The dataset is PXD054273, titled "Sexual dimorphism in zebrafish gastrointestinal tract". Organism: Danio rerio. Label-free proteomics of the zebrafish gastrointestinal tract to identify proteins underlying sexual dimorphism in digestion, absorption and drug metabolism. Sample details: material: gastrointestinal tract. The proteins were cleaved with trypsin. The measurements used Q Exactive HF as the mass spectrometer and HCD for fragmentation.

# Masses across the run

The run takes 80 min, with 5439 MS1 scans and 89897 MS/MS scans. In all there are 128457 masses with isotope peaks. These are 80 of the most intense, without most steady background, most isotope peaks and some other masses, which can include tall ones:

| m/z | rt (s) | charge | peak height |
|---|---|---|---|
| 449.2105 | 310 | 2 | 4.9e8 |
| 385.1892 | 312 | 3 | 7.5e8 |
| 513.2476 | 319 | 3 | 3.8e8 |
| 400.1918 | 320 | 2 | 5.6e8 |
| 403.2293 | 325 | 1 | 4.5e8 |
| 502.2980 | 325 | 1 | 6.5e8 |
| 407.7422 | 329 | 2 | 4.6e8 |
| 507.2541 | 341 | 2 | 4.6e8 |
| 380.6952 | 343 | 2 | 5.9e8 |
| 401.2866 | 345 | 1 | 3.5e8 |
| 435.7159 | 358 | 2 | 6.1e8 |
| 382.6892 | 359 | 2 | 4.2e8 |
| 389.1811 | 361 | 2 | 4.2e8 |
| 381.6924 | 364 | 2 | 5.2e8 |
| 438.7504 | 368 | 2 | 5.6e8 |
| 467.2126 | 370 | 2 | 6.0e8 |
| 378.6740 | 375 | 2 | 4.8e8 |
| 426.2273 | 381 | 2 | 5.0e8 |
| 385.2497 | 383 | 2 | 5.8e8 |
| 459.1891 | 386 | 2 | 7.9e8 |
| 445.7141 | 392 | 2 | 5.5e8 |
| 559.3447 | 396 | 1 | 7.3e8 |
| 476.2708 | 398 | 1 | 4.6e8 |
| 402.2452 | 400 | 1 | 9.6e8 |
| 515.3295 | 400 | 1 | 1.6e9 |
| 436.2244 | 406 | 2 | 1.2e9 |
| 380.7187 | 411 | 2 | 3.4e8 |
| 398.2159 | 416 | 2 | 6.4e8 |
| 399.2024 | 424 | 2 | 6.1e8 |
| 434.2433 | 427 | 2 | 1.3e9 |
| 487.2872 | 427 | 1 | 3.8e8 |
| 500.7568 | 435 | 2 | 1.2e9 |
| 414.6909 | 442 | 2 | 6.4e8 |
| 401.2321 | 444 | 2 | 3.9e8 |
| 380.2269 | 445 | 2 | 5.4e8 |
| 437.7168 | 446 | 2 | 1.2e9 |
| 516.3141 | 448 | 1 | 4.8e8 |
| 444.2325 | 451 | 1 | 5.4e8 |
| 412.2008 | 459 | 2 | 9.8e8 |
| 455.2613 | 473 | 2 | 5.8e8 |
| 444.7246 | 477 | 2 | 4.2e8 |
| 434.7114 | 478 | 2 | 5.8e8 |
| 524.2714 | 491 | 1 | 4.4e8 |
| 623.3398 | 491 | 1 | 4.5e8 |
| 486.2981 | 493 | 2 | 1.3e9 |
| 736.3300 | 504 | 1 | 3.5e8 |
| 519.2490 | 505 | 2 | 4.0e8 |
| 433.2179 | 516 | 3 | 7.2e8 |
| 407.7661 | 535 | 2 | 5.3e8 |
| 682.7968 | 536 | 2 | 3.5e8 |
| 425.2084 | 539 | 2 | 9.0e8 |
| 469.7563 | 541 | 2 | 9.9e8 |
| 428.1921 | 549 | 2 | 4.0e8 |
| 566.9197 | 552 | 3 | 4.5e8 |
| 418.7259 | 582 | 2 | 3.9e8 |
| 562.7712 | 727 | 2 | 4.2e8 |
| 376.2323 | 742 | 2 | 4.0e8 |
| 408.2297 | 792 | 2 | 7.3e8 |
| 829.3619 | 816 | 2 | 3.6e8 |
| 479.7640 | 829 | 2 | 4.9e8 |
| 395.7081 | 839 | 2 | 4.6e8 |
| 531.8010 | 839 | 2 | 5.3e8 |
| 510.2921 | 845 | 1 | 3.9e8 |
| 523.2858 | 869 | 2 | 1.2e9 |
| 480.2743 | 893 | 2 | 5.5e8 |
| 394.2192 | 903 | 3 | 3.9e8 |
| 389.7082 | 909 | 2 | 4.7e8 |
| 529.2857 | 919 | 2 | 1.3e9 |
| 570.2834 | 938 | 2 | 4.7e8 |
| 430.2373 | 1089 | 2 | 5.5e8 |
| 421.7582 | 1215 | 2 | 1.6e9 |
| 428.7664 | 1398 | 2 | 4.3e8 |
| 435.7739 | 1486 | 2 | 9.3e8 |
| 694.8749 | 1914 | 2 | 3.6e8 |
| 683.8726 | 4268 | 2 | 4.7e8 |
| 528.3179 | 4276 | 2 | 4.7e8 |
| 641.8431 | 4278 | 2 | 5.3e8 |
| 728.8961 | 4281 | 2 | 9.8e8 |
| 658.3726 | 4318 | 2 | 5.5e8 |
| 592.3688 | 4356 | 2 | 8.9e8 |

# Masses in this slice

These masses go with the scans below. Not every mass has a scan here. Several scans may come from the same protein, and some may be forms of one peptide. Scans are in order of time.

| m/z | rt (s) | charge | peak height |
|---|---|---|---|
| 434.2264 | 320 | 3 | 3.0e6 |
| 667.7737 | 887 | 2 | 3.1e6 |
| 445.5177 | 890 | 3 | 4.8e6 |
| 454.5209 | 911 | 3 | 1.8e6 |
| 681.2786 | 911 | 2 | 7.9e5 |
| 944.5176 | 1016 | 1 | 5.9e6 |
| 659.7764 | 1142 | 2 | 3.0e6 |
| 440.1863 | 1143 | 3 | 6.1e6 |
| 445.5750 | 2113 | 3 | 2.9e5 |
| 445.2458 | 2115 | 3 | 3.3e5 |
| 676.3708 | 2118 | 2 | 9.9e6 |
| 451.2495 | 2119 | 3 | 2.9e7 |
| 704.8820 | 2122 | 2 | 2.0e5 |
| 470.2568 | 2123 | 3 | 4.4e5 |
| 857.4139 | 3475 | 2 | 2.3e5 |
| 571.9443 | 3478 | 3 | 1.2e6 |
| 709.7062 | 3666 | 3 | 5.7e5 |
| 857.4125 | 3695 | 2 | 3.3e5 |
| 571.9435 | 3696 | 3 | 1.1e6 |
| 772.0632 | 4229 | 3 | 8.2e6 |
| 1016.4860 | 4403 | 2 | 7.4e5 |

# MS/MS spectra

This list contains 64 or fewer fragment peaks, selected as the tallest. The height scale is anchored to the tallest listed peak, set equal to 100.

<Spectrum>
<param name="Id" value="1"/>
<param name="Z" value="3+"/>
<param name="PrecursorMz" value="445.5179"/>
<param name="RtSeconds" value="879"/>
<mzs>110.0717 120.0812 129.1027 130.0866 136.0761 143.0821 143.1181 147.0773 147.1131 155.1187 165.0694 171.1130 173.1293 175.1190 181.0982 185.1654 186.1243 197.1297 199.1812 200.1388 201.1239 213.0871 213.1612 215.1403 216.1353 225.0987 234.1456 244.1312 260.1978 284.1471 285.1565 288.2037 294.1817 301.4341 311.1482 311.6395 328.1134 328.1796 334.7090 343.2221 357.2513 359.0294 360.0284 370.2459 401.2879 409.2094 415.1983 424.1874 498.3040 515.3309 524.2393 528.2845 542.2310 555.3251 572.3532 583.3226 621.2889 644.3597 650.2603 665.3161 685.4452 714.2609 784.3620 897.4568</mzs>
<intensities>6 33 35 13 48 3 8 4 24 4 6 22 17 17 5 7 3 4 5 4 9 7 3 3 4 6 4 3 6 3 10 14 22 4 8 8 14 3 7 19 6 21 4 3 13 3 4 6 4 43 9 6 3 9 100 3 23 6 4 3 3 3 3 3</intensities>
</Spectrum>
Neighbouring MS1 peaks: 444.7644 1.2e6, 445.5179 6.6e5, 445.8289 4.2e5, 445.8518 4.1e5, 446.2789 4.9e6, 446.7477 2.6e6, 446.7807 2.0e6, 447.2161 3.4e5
Top hit: M(+15.99)C(+57.02)DKYPDDFK
Probability: 99%
Source protein: Dipeptidase (dpep1, F1QFU9)
Peak assignments:
immonium F: 120.0812
y1-H2O: 129.1027
y1-NH3: 130.0866
immonium Y: 136.0761
y1: 147.1131
y2: 294.1817
y5++: 311.1482
PDD internal: 328.1134
y3: 409.2094
parent-CH4SO+++: 424.1874
y4: 524.2393
y5: 621.2889
b5-CH4SO: 650.2603
b5: 714.2609

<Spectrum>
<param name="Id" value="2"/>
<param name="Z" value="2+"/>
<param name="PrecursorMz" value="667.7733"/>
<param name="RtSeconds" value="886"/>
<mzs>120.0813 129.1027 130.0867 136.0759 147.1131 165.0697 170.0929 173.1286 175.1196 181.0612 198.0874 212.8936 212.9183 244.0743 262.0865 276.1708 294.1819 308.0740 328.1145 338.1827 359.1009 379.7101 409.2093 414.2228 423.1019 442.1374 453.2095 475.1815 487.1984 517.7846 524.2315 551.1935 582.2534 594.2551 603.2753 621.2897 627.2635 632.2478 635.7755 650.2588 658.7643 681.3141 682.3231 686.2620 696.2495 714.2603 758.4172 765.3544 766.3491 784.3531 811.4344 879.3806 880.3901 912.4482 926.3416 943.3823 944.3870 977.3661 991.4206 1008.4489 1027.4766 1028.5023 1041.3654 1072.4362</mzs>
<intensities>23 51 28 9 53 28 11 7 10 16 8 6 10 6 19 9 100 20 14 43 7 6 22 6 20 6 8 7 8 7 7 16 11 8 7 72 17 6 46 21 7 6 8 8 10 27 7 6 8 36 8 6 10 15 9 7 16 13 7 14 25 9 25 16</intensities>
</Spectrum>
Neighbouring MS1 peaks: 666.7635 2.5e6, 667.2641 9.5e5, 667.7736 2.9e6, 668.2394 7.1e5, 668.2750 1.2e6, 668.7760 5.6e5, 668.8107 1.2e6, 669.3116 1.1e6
Same neutral mass as scan 1, at another charge and at about the same time. The peaks in common include scan 1's b5, y1, y2, y3, y4 and y5.
Top hit: M(+15.99)C(+57.02)DKYPDDFK
Probability: 99%
Source protein: Dipeptidase (dpep1, F1QFU9)
Peak assignments:
immonium F: 120.0813
y1-H2O: 129.1027
y1-NH3: 130.0867
immonium Y: 136.0759
y1: 147.1131
b2-CH4SO: 244.0743
y2-H2O: 276.1708
y2: 294.1819
b2: 308.0740
PDD internal: 328.1145
b3-CH4SO: 359.1009
y3: 409.2093
b3: 423.1019
PDDF internal: 475.1815
b4-CH4SO: 487.1984
y4: 524.2315
b4: 551.1935
y9++: 594.2551
y5-H2O: 603.2753
y5: 621.2897
parent-CH4SO++: 635.7755
b5-CH4SO: 650.2588
parent-H2O++: 658.7643
a5: 686.2620
b5-H2O: 696.2495
b5: 714.2603
y6-H2O: 766.3491
y6: 784.3531
y7: 912.4482
b7: 926.3416
b8-CH4SO: 977.3661
y8: 1027.4766
b8: 1041.3654

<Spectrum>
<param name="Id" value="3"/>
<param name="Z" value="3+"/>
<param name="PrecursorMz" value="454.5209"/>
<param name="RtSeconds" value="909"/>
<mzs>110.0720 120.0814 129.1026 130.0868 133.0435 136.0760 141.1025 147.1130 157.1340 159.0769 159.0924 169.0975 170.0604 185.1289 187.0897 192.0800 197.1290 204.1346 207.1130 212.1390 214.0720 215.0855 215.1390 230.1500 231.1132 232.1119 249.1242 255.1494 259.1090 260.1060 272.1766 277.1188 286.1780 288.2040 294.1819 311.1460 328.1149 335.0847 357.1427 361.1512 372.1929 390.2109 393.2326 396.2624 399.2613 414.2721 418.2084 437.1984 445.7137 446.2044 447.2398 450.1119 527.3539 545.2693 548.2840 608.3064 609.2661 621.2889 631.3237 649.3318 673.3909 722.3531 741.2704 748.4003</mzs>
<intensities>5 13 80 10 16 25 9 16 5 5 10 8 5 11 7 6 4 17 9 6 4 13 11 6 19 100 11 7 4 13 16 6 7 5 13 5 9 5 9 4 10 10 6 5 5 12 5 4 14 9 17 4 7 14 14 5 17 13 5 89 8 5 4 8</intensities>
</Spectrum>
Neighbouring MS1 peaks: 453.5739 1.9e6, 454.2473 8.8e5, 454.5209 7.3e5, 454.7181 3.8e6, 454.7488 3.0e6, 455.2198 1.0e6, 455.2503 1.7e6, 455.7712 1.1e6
Top hit: (+43.01)-MC(+57.02)DKYPDDFK
Probability: 40%
Source protein: Dipeptidase (dpep1, F1QFU9), if the peptide is right
Peak assignments:
immonium F: 120.0814
y1-H2O: 129.1026
y1-NH3: 130.0868
immonium C(cam): 133.0435
immonium Y: 136.0760
y1: 147.1130
y2: 294.1819
y5++: 311.1460
b2: 335.0847
b3: 450.1119
y5: 621.2889
b5: 741.2704

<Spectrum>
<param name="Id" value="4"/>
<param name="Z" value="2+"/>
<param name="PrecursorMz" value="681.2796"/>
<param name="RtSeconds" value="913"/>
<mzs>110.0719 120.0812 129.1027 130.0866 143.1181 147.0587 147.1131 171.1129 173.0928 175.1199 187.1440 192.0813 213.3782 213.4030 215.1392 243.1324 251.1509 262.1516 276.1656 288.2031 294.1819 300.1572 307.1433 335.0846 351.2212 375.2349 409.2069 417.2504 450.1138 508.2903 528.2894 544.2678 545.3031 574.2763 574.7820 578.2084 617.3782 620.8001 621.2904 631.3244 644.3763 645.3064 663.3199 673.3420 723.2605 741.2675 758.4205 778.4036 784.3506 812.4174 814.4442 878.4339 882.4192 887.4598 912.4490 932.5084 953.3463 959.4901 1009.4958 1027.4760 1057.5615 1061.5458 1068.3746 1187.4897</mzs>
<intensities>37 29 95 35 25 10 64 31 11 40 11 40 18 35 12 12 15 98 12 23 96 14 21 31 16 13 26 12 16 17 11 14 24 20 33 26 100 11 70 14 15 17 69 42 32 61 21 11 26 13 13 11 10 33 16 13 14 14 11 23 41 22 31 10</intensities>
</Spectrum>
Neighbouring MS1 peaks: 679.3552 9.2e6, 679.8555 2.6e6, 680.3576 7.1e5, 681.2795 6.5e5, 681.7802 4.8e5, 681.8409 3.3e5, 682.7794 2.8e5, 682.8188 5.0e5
Relative to scan 2, this peptide measures about 27.01 Da heavier. Shared peaks include that scan's y1, y2, y3, y5, y6, y7 and y8. Moved by the same mass: scan 2's b2 to 335.0846, b3 to 450.1138, b4 to 578.2084, b5 to 741.2675, b7 to 953.3463.
Top hit: (+43.01)-MC(+57.02)DKYPDDFK
Probability: 85%
Source protein: Dipeptidase (dpep1, F1QFU9)
Peak assignments:
immonium F: 120.0812
y1-H2O: 129.1027
y1-NH3: 130.0866
a1: 147.0587
y1: 147.1131
y2: 294.1819
b2: 335.0846
y3: 409.2069
b3: 450.1138
b4: 578.2084
y5: 621.2904
b5-H2O: 723.2605
b5: 741.2675
y6: 784.3506
y7: 912.4490
b7: 953.3463
y8: 1027.4760
b8: 1068.3746
y9: 1187.4897

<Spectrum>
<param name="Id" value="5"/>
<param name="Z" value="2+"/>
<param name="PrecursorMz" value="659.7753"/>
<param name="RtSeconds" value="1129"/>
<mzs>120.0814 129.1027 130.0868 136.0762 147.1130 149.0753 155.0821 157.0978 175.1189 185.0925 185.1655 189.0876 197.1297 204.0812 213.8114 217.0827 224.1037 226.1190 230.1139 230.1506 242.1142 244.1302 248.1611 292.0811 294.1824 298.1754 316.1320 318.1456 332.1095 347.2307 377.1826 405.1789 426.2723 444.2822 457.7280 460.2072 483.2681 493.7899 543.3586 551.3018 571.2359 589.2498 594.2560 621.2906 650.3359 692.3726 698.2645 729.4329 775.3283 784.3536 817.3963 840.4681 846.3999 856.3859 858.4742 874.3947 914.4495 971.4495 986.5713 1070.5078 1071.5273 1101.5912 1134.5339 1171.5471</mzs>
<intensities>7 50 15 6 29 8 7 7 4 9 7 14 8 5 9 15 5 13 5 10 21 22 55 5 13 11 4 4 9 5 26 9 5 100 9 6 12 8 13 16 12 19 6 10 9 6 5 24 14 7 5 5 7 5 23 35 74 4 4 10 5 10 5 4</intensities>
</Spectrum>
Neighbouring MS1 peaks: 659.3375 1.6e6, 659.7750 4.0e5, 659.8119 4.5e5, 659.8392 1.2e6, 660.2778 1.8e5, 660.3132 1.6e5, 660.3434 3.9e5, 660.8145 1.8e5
Compared with scan 1, this peptide measures about 16.00 Da lighter. The peaks in common include that scan's y1, y2 and y5. Shifted by that mass: that scan's b5 to 698.2645.
Top hit: MC(+57.02)DKYPDDFK
Probability: 90%
Source protein: Dipeptidase (dpep1, F1QFU9)
Peak assignments:
immonium F: 120.0814
y1-H2O: 129.1027
y1-NH3: 130.0868
immonium Y: 136.0762
y1: 147.1130
b2: 292.0811
y2: 294.1824
y9++: 594.2560
y5: 621.2906
b5: 698.2645
y6: 784.3536
Another precursor seems to contribute: SEDKEWVPVTK/2 at m/z 659.34, with b2 217.0827, y2 248.1611, b3 332.1095, y3 347.2307, y4 444.2822, b4 460.2072, b5 589.2498, y6 729.4329, b6 775.3283, y7 858.4742, b7 874.3947, b8 971.4495, y8 986.5713, y9 1101.5912

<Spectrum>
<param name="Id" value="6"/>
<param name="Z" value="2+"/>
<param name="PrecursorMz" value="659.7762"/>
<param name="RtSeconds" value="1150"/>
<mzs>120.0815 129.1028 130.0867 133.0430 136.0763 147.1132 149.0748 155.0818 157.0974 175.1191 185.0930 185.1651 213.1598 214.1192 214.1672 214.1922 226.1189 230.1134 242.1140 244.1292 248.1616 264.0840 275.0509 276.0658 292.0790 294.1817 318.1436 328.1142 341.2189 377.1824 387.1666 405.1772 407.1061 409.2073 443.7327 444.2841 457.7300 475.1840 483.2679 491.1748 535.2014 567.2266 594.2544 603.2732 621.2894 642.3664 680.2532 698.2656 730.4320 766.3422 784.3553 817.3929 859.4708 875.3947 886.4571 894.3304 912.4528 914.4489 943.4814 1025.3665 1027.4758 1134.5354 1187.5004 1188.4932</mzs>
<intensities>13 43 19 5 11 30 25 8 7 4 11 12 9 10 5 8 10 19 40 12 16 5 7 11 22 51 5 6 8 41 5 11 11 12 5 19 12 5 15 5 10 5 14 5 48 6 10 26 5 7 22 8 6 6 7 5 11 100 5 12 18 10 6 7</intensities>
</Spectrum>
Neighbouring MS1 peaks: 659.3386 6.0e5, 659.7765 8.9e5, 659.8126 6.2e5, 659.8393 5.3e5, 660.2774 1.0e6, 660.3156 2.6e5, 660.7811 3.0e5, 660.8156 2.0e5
Same precursor as scan 5 and at about the same time. The peaks in common include scan 5's b2, b5, y1, y2, y5, y6 and y9++.
Top hit: MC(+57.02)DKYPDDFK
Probability: 99%
Source protein: Dipeptidase (dpep1, F1QFU9)
Peak assignments:
immonium F: 120.0815
y1-H2O: 129.1028
y1-NH3: 130.0867
immonium C(cam): 133.0430
immonium Y: 136.0763
y1: 147.1132
a2: 264.0840
b2: 292.0790
y2: 294.1817
PDD internal: 328.1142
b3: 407.1061
y3: 409.2073
PDDF internal: 475.1840
YPDD internal: 491.1748
b4: 535.2014
C(+57.02)DKY internal: 567.2266
y9++: 594.2544
y5-H2O: 603.2732
y5: 621.2894
b5-H2O: 680.2532
b5: 698.2656
y6-H2O: 766.3422
y6: 784.3553
y7: 912.4528
b8: 1025.3665
y8: 1027.4758
y9: 1187.5004
Another precursor seems to contribute: SPGYPGNYPPNR/2 at m/z 659.81, with y1 175.1191, b2 185.0930, b3 242.1140, b4 405.1772, y4 483.2679, y7 817.3929, y8 914.4489, y10 1134.5354

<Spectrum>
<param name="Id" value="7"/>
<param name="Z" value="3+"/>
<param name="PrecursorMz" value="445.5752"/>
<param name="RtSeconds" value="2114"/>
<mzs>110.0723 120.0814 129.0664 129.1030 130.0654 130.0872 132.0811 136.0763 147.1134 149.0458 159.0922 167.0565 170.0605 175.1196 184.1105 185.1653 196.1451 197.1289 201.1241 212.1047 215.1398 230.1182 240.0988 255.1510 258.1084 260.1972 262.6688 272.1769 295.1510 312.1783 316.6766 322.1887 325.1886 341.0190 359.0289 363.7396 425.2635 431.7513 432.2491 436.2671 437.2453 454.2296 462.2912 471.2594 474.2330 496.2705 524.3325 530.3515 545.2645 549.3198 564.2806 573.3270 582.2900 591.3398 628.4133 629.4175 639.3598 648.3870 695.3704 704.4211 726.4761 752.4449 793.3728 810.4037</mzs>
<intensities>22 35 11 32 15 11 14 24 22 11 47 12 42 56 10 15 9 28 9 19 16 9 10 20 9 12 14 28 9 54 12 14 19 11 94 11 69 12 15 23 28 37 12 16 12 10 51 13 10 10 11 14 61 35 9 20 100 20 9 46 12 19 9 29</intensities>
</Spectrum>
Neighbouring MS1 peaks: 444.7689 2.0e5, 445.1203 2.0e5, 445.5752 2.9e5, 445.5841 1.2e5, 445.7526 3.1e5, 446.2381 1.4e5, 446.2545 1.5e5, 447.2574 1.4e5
Top hit: (-17.03)-QTLEQIDVIHR
Probability: 99%
Source protein: Dipeptidase (dpep1, F1QFU9)
Peak assignments:
immonium H: 110.0723
y1: 175.1196
y4++: 262.6688
y2-NH3: 295.1510
y2: 312.1783
y3: 425.2635
y7-H2O++: 431.7513
y8-H2O++: 496.2705
y4: 524.3325
y5: 639.3598
y6: 752.4449
b7-H2O: 793.3728

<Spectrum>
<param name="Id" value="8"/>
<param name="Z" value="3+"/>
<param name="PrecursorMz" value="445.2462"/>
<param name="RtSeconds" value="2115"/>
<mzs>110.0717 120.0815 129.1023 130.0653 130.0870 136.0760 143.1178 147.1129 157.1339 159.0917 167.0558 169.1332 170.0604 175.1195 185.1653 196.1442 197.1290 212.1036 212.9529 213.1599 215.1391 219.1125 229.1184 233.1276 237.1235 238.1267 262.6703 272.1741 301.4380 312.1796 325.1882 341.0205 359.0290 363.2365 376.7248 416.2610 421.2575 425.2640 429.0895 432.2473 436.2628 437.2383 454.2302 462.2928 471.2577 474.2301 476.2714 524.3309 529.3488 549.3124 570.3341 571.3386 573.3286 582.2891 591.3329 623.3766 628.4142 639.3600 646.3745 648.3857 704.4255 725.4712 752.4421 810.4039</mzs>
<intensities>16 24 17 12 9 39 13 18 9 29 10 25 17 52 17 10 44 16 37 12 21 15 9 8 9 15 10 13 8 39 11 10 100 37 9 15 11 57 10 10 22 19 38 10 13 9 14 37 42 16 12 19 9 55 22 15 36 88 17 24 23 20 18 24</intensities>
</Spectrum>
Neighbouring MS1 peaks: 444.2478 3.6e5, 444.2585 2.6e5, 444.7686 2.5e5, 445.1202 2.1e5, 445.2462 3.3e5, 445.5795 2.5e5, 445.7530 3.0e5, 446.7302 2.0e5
Compared with scan 7, the neutral mass is about 0.99 Da lighter. The peaks in common include that scan's y1, y2, y3, y4, y4++, y5 and y6.
Top hit: QTLE(-18.01)QIDVIHR
Probability: 55%
Also possible: QT(-18.01)LEQIDVIHR, probability 30%
The doubt is over which residue is modified.
Source protein: Dipeptidase (dpep1, F1QFU9)
Peak assignments for the first candidate:
immonium H: 110.0717
y1: 175.1195
b2-H2O: 212.1036
y4++: 262.6703
y2: 312.1796
b3-H2O: 325.1882
y6++: 376.7248
y3: 425.2640
y7-NH3++: 432.2473
b4: 454.2302
y4: 524.3309
b5: 582.2891
y5: 639.3600
y6: 752.4421
b7: 810.4039

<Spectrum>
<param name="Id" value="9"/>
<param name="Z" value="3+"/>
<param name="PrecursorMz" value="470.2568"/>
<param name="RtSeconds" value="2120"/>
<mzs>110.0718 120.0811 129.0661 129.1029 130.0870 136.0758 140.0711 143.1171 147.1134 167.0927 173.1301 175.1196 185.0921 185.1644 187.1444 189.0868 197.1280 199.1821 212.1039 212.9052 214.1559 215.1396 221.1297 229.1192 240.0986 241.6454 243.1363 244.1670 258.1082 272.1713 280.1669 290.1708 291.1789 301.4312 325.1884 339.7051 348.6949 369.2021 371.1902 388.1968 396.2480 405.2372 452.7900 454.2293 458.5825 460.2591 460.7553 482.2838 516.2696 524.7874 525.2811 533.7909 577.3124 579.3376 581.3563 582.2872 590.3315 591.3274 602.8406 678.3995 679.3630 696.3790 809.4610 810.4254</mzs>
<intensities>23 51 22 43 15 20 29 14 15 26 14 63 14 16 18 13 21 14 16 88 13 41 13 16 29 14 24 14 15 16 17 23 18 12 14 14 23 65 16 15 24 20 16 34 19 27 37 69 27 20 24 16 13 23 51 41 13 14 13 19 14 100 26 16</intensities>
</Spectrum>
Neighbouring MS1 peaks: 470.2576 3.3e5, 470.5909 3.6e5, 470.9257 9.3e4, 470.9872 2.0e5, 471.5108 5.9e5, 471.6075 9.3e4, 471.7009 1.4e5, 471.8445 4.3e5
Top hit: QTLEQIDVIH(+57.02)R
Probability: 90%
Source protein: Dipeptidase (dpep1, F1QFU9)
Peak assignments:
immonium H: 110.0718
y1: 175.1196
TL-CO internal: 187.1444
TL-H2O internal: 197.1280
b2-H2O: 212.1039
TL internal: 215.1396
ID internal: 229.1192
EQ-H2O internal: 240.0986
y3++: 241.6454
LE internal: 243.1363
EQ internal: 258.1082
y4++: 291.1789
b3-H2O: 325.1884
y5++: 348.6949
y2: 369.2021
y6++: 405.2372
b4-H2O: 454.2293
y7-H2O++: 460.2591
y7-NH3++: 460.7553
y3: 482.2838
y8-H2O++: 524.7874
y8-NH3++: 525.2811
y8++: 533.7909
y4: 581.3563
b5-H2O: 582.2872
y9++: 590.3315
y5-NH3: 679.3630
y5: 696.3790
y6: 809.4610

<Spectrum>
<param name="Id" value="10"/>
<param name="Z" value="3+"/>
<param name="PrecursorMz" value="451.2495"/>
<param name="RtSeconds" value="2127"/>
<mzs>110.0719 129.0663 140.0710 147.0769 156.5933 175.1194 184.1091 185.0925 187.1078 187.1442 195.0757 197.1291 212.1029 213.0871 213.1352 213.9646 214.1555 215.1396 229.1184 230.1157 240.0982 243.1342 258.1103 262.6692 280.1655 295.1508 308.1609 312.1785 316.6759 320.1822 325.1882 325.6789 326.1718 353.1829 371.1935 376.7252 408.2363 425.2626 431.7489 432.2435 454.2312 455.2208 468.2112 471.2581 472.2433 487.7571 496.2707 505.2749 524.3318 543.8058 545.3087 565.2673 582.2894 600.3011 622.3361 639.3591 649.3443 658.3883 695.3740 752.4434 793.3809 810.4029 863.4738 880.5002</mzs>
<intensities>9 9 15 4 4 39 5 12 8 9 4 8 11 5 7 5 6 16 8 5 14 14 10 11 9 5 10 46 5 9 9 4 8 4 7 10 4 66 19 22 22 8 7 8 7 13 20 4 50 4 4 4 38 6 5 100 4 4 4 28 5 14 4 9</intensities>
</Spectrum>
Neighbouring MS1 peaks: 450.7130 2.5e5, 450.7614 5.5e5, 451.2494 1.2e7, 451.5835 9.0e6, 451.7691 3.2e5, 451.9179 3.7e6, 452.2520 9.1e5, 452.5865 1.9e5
Against scan 9, this peptide measures about 57.02 Da lighter. Recurring here: that scan's y1. Shifted by that mass, divided by the ion's charge: that scan's y2 to 312.1785, y3 to 425.2626, y3++ to 213.1352, y4 to 524.3318, y4++ to 262.6692.
Top hit: QTLEQIDVIHR
Probability: 99%
Source protein: Dipeptidase (dpep1, F1QFU9)
Peak assignments:
immonium H: 110.0719
y2++: 156.5933
y1: 175.1194
TL-CO internal: 187.1442
TL-H2O internal: 197.1291
b2-H2O: 212.1029
b2-NH3: 213.0871
y3++: 213.1352
TL internal: 215.1396
ID internal: 229.1184
b2: 230.1157
EQ-H2O internal: 240.0982
LE internal: 243.1342
EQ internal: 258.1103
y4++: 262.6692
y2-NH3: 295.1508
y2: 312.1785
y5++: 320.1822
b3-H2O: 325.1882
b3-NH3: 326.1718
LEQ-H2O internal: 353.1829
LEQ internal: 371.1935
y6++: 376.7252
y3-NH3: 408.2363
y3: 425.2626
y7-H2O++: 431.7489
y7-NH3++: 432.2435
b4-H2O: 454.2312
b4: 472.2433
y8-H2O++: 496.2707
y8++: 505.2749
y4: 524.3318
b5-H2O: 582.2894
b5: 600.3011
y5-NH3: 622.3361
y5: 639.3591
b6-H2O: 695.3740
y6: 752.4434
b7-H2O: 810.4029
y7-NH3: 863.4738
y7: 880.5002

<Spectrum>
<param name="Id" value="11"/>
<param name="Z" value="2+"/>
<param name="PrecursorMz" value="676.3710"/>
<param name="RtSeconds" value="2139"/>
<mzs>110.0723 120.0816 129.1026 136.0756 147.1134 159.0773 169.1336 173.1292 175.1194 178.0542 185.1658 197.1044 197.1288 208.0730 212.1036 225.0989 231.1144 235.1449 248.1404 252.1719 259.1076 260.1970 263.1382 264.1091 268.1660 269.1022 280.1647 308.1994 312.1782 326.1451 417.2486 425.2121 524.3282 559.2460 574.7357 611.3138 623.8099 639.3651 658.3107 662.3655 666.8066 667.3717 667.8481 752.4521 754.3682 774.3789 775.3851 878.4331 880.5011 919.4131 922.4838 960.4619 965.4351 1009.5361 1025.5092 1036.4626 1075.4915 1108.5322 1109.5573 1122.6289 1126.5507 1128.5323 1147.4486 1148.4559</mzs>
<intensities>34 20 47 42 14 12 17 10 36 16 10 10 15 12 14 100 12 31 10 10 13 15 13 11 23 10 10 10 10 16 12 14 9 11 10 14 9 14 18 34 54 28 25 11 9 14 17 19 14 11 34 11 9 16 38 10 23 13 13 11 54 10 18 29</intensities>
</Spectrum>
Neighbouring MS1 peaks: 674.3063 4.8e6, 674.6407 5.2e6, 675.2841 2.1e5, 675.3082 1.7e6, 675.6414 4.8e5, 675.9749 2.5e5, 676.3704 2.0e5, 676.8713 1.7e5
The same neutral mass as scan 10, in a different charge state and at about the same time. Recurring here: scan 10's y1, y2, y4, y5, y6 and y7.
Top hit: QTLEQIDVIHR
Probability: 99%
Source protein: Dipeptidase (dpep1, F1QFU9)
Peak assignments:
immonium H: 110.0723
y1: 175.1194
b2-H2O: 212.1036
y2: 312.1782
y4: 524.3282
y5: 639.3651
parent-H2O++: 667.3717
parent-NH3++: 667.8481
y6: 752.4521
y7: 880.5011
y8: 1009.5361
y9: 1122.6289

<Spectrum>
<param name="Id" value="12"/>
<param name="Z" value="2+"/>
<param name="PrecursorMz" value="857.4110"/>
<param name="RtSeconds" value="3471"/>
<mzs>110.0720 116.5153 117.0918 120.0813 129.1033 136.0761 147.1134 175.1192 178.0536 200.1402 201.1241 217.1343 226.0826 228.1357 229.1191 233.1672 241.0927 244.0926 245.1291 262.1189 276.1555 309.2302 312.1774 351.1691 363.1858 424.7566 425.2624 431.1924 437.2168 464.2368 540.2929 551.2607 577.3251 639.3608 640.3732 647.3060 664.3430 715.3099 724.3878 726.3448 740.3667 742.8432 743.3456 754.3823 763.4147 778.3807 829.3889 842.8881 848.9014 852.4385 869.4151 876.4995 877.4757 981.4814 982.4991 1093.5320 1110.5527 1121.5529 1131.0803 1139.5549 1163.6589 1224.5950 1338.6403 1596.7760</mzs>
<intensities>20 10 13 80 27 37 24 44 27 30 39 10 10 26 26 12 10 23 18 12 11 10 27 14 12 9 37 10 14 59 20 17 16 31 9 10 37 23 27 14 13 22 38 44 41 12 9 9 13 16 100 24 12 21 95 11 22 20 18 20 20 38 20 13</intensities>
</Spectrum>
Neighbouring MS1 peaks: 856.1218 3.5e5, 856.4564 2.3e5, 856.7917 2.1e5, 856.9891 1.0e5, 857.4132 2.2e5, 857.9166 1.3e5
Top hit: DLFNNQLN(+0.98)DVDLHR
Probability: 99%
Source protein: Dipeptidase (dpep1, F1QFU9)
Peak assignments:
immonium H: 110.0720
immonium F: 120.0813
y1: 175.1192
a2: 201.1241
b2: 229.1191
FN internal: 262.1189
y2: 312.1774
y3: 425.2624
y4: 540.2929
y5: 639.3608
b6-NH3: 715.3099
y12++: 743.3456
y6: 754.3823
parent-NH3++: 848.9014
y7: 869.4151
y8: 982.4991
y9-NH3: 1093.5320
y9: 1110.5527
y10: 1224.5950
y11: 1338.6403

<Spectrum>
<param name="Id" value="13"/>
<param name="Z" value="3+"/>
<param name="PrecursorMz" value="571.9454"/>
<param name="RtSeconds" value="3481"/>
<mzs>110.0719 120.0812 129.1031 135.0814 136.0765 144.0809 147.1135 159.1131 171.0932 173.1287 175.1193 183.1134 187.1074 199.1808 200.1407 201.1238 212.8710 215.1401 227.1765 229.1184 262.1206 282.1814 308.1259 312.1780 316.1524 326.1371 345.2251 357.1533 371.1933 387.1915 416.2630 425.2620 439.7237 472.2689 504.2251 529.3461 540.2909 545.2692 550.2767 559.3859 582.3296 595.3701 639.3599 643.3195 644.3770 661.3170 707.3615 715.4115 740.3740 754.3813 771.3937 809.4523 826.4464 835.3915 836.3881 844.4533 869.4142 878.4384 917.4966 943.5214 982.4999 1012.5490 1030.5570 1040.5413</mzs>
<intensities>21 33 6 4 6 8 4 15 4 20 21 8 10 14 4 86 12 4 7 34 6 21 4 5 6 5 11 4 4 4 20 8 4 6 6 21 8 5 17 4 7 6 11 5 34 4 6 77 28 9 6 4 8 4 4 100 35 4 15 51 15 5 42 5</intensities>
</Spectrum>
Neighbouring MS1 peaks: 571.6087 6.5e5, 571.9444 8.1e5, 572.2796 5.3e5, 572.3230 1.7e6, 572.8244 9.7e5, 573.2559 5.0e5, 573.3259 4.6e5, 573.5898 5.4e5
The same neutral mass as scan 12, in a different charge state and at about the same time. Recurring here: scan 12's y1, y2, y3, y4, y5, y6, y7 and y8.
Top hit: DLFNNQLN(+0.98)DVDLHR
Probability: 99%
Source protein: Dipeptidase (dpep1, F1QFU9)
Peak assignments:
immonium H: 110.0719
immonium F: 120.0812
y1: 175.1193
a2: 201.1238
b2: 229.1184
y2: 312.1780
NNQ internal: 357.1533
y3: 425.2620
y4: 540.2909
y5: 639.3599
y11-NH3++: 661.3170
y6: 754.3813
y7: 869.4142
y8: 982.4999

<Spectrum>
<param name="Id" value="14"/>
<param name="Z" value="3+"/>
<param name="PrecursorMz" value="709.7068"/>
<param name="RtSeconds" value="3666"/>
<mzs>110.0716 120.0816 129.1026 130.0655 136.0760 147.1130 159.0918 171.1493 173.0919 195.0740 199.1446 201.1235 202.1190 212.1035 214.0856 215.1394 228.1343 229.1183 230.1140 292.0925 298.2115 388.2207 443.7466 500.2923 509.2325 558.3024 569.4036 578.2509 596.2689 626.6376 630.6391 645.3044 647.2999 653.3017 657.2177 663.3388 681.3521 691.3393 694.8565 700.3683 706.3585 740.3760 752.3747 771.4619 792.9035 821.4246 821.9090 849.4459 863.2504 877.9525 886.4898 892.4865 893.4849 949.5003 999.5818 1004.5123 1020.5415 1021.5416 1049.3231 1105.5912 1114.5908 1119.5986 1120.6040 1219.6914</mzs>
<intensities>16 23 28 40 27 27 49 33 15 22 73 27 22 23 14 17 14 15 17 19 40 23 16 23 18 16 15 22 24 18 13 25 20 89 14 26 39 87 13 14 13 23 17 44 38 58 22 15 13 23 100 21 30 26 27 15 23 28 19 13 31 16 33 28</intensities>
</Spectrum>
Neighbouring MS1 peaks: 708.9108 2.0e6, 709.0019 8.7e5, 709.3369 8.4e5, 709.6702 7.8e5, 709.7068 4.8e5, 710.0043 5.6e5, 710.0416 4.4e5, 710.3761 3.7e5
Top hit: not identified

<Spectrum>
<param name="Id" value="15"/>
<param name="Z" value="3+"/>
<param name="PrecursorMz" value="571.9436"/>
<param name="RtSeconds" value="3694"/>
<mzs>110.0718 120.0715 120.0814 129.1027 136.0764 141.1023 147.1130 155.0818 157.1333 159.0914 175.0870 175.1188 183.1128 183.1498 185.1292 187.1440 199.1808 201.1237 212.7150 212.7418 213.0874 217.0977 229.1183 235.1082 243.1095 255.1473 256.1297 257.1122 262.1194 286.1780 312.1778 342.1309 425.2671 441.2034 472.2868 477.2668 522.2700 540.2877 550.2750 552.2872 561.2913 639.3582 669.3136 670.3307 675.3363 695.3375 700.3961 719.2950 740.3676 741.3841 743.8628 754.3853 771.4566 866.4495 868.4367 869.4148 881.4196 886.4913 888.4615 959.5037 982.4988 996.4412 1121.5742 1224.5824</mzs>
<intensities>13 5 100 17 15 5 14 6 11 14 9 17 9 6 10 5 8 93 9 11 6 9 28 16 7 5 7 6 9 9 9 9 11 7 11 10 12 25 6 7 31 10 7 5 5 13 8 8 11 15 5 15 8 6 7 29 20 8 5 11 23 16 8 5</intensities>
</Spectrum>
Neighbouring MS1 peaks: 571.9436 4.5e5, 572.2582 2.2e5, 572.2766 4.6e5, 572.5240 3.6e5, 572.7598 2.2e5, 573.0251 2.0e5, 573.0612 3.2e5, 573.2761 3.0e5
Same neutral mass as scan 12, at another charge, but 4 min later. The peaks in common include scan 12's y2, y3, y4, y5, y6, y7, y8 and y10.
Top hit: DLFNNQLN(+0.98)DVDLHR
Probability: 98%
Source protein: Dipeptidase (dpep1, F1QFU9)
Peak assignments:
immonium H: 110.0718
immonium F: 120.0814
y1: 175.1188
a2: 201.1237
b2: 229.1183
NQ internal: 243.1095
FN internal: 262.1194
y2: 312.1778
y3: 425.2671
y4-H2O: 522.2700
y4: 540.2877
y5: 639.3582
y6: 754.3853
y7: 869.4148
y8: 982.4988
y10: 1224.5824

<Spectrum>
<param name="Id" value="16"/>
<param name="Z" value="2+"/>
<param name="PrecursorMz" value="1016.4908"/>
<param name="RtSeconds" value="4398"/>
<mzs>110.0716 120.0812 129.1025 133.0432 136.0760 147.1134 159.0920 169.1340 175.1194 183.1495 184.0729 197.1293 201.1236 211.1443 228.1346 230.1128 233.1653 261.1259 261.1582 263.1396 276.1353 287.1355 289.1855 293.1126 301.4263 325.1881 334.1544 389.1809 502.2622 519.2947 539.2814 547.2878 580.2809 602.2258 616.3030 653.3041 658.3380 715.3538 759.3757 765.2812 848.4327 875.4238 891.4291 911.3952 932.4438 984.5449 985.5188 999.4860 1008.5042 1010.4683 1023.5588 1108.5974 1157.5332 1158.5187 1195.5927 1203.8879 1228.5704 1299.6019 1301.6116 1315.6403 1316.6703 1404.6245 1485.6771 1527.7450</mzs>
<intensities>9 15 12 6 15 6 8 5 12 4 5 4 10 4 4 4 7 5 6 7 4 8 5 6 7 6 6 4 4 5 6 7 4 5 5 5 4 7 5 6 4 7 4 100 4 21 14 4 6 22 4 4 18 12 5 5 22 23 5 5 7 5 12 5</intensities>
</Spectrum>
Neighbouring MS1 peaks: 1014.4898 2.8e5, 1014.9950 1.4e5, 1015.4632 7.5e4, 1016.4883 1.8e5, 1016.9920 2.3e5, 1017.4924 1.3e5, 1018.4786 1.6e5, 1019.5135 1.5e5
Top hit: LSAQFWAAFVPC(+57.02)DTQYK
Probability: 90%
Source protein: Dipeptidase (dpep1, F1QFU9)
Peak assignments:
immonium F: 120.0812
y1-H2O: 129.1025
immonium C(cam): 133.0432
immonium Y: 136.0760
y1: 147.1134
immonium W: 159.0920
VP-CO internal: 169.1340
VP internal: 197.1293
b2: 201.1236
TQ internal: 230.1128
QF internal: 276.1353
SAQ internal: 287.1355
FW internal: 334.1544
a5: 519.2947
y4: 539.2814
b5: 547.2878
PC(+57.02)DTQ internal: 602.2258
b6-H2O: 715.3538
y7: 911.3952
y8: 1010.4683
y9: 1157.5332
y10: 1228.5704
y11: 1299.6019
y12: 1485.6771

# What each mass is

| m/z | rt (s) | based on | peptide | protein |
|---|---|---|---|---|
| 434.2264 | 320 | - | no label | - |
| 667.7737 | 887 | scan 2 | M(+15.99)C(+57.02)DKYPDDFK | dpep1 |
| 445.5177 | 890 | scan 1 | M(+15.99)C(+57.02)DKYPDDFK | dpep1 |
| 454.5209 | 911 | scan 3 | (+43.01)-MC(+57.02)DKYPDDFK (only a guess) | dpep1, if the peptide is right |
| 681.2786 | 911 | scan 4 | (+43.01)-MC(+57.02)DKYPDDFK | dpep1 |
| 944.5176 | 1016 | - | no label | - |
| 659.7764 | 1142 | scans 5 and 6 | MC(+57.02)DKYPDDFK | dpep1 |
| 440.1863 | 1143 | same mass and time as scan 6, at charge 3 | MC(+57.02)DKYPDDFK | dpep1 |
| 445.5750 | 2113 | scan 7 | (-17.03)-QTLEQIDVIHR | dpep1 |
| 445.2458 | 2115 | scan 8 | QTLE(-18.01)QIDVIHR (site uncertain) | dpep1 |
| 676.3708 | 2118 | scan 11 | QTLEQIDVIHR | dpep1 |
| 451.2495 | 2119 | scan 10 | QTLEQIDVIHR | dpep1 |
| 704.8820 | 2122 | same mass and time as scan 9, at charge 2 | QTLEQIDVIH(+57.02)R | dpep1 |
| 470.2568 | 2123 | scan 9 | QTLEQIDVIH(+57.02)R | dpep1 |
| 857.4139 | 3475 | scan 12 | DLFNNQLN(+0.98)DVDLHR | dpep1 |
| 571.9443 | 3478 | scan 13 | DLFNNQLN(+0.98)DVDLHR | dpep1 |
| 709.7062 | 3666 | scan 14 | no label | - |
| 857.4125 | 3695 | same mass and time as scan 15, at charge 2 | DLFNNQLN(+0.98)DVDLHR | dpep1 |
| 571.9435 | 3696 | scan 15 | DLFNNQLN(+0.98)DVDLHR | dpep1 |
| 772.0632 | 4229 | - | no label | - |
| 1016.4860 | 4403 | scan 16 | LSAQFWAAFVPC(+57.02)DTQYK | dpep1 |

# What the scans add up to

- Scans 1, 2, 4, 5, 6, 7, 8, 9, 10, 11, 12, 13, 15 and 16: 4 peptides of Dipeptidase (dpep1, F1QFU9). These scans cover residues 50-63, 79-95 and 100-120 of its 414 residues. Scan 3 may belong here too.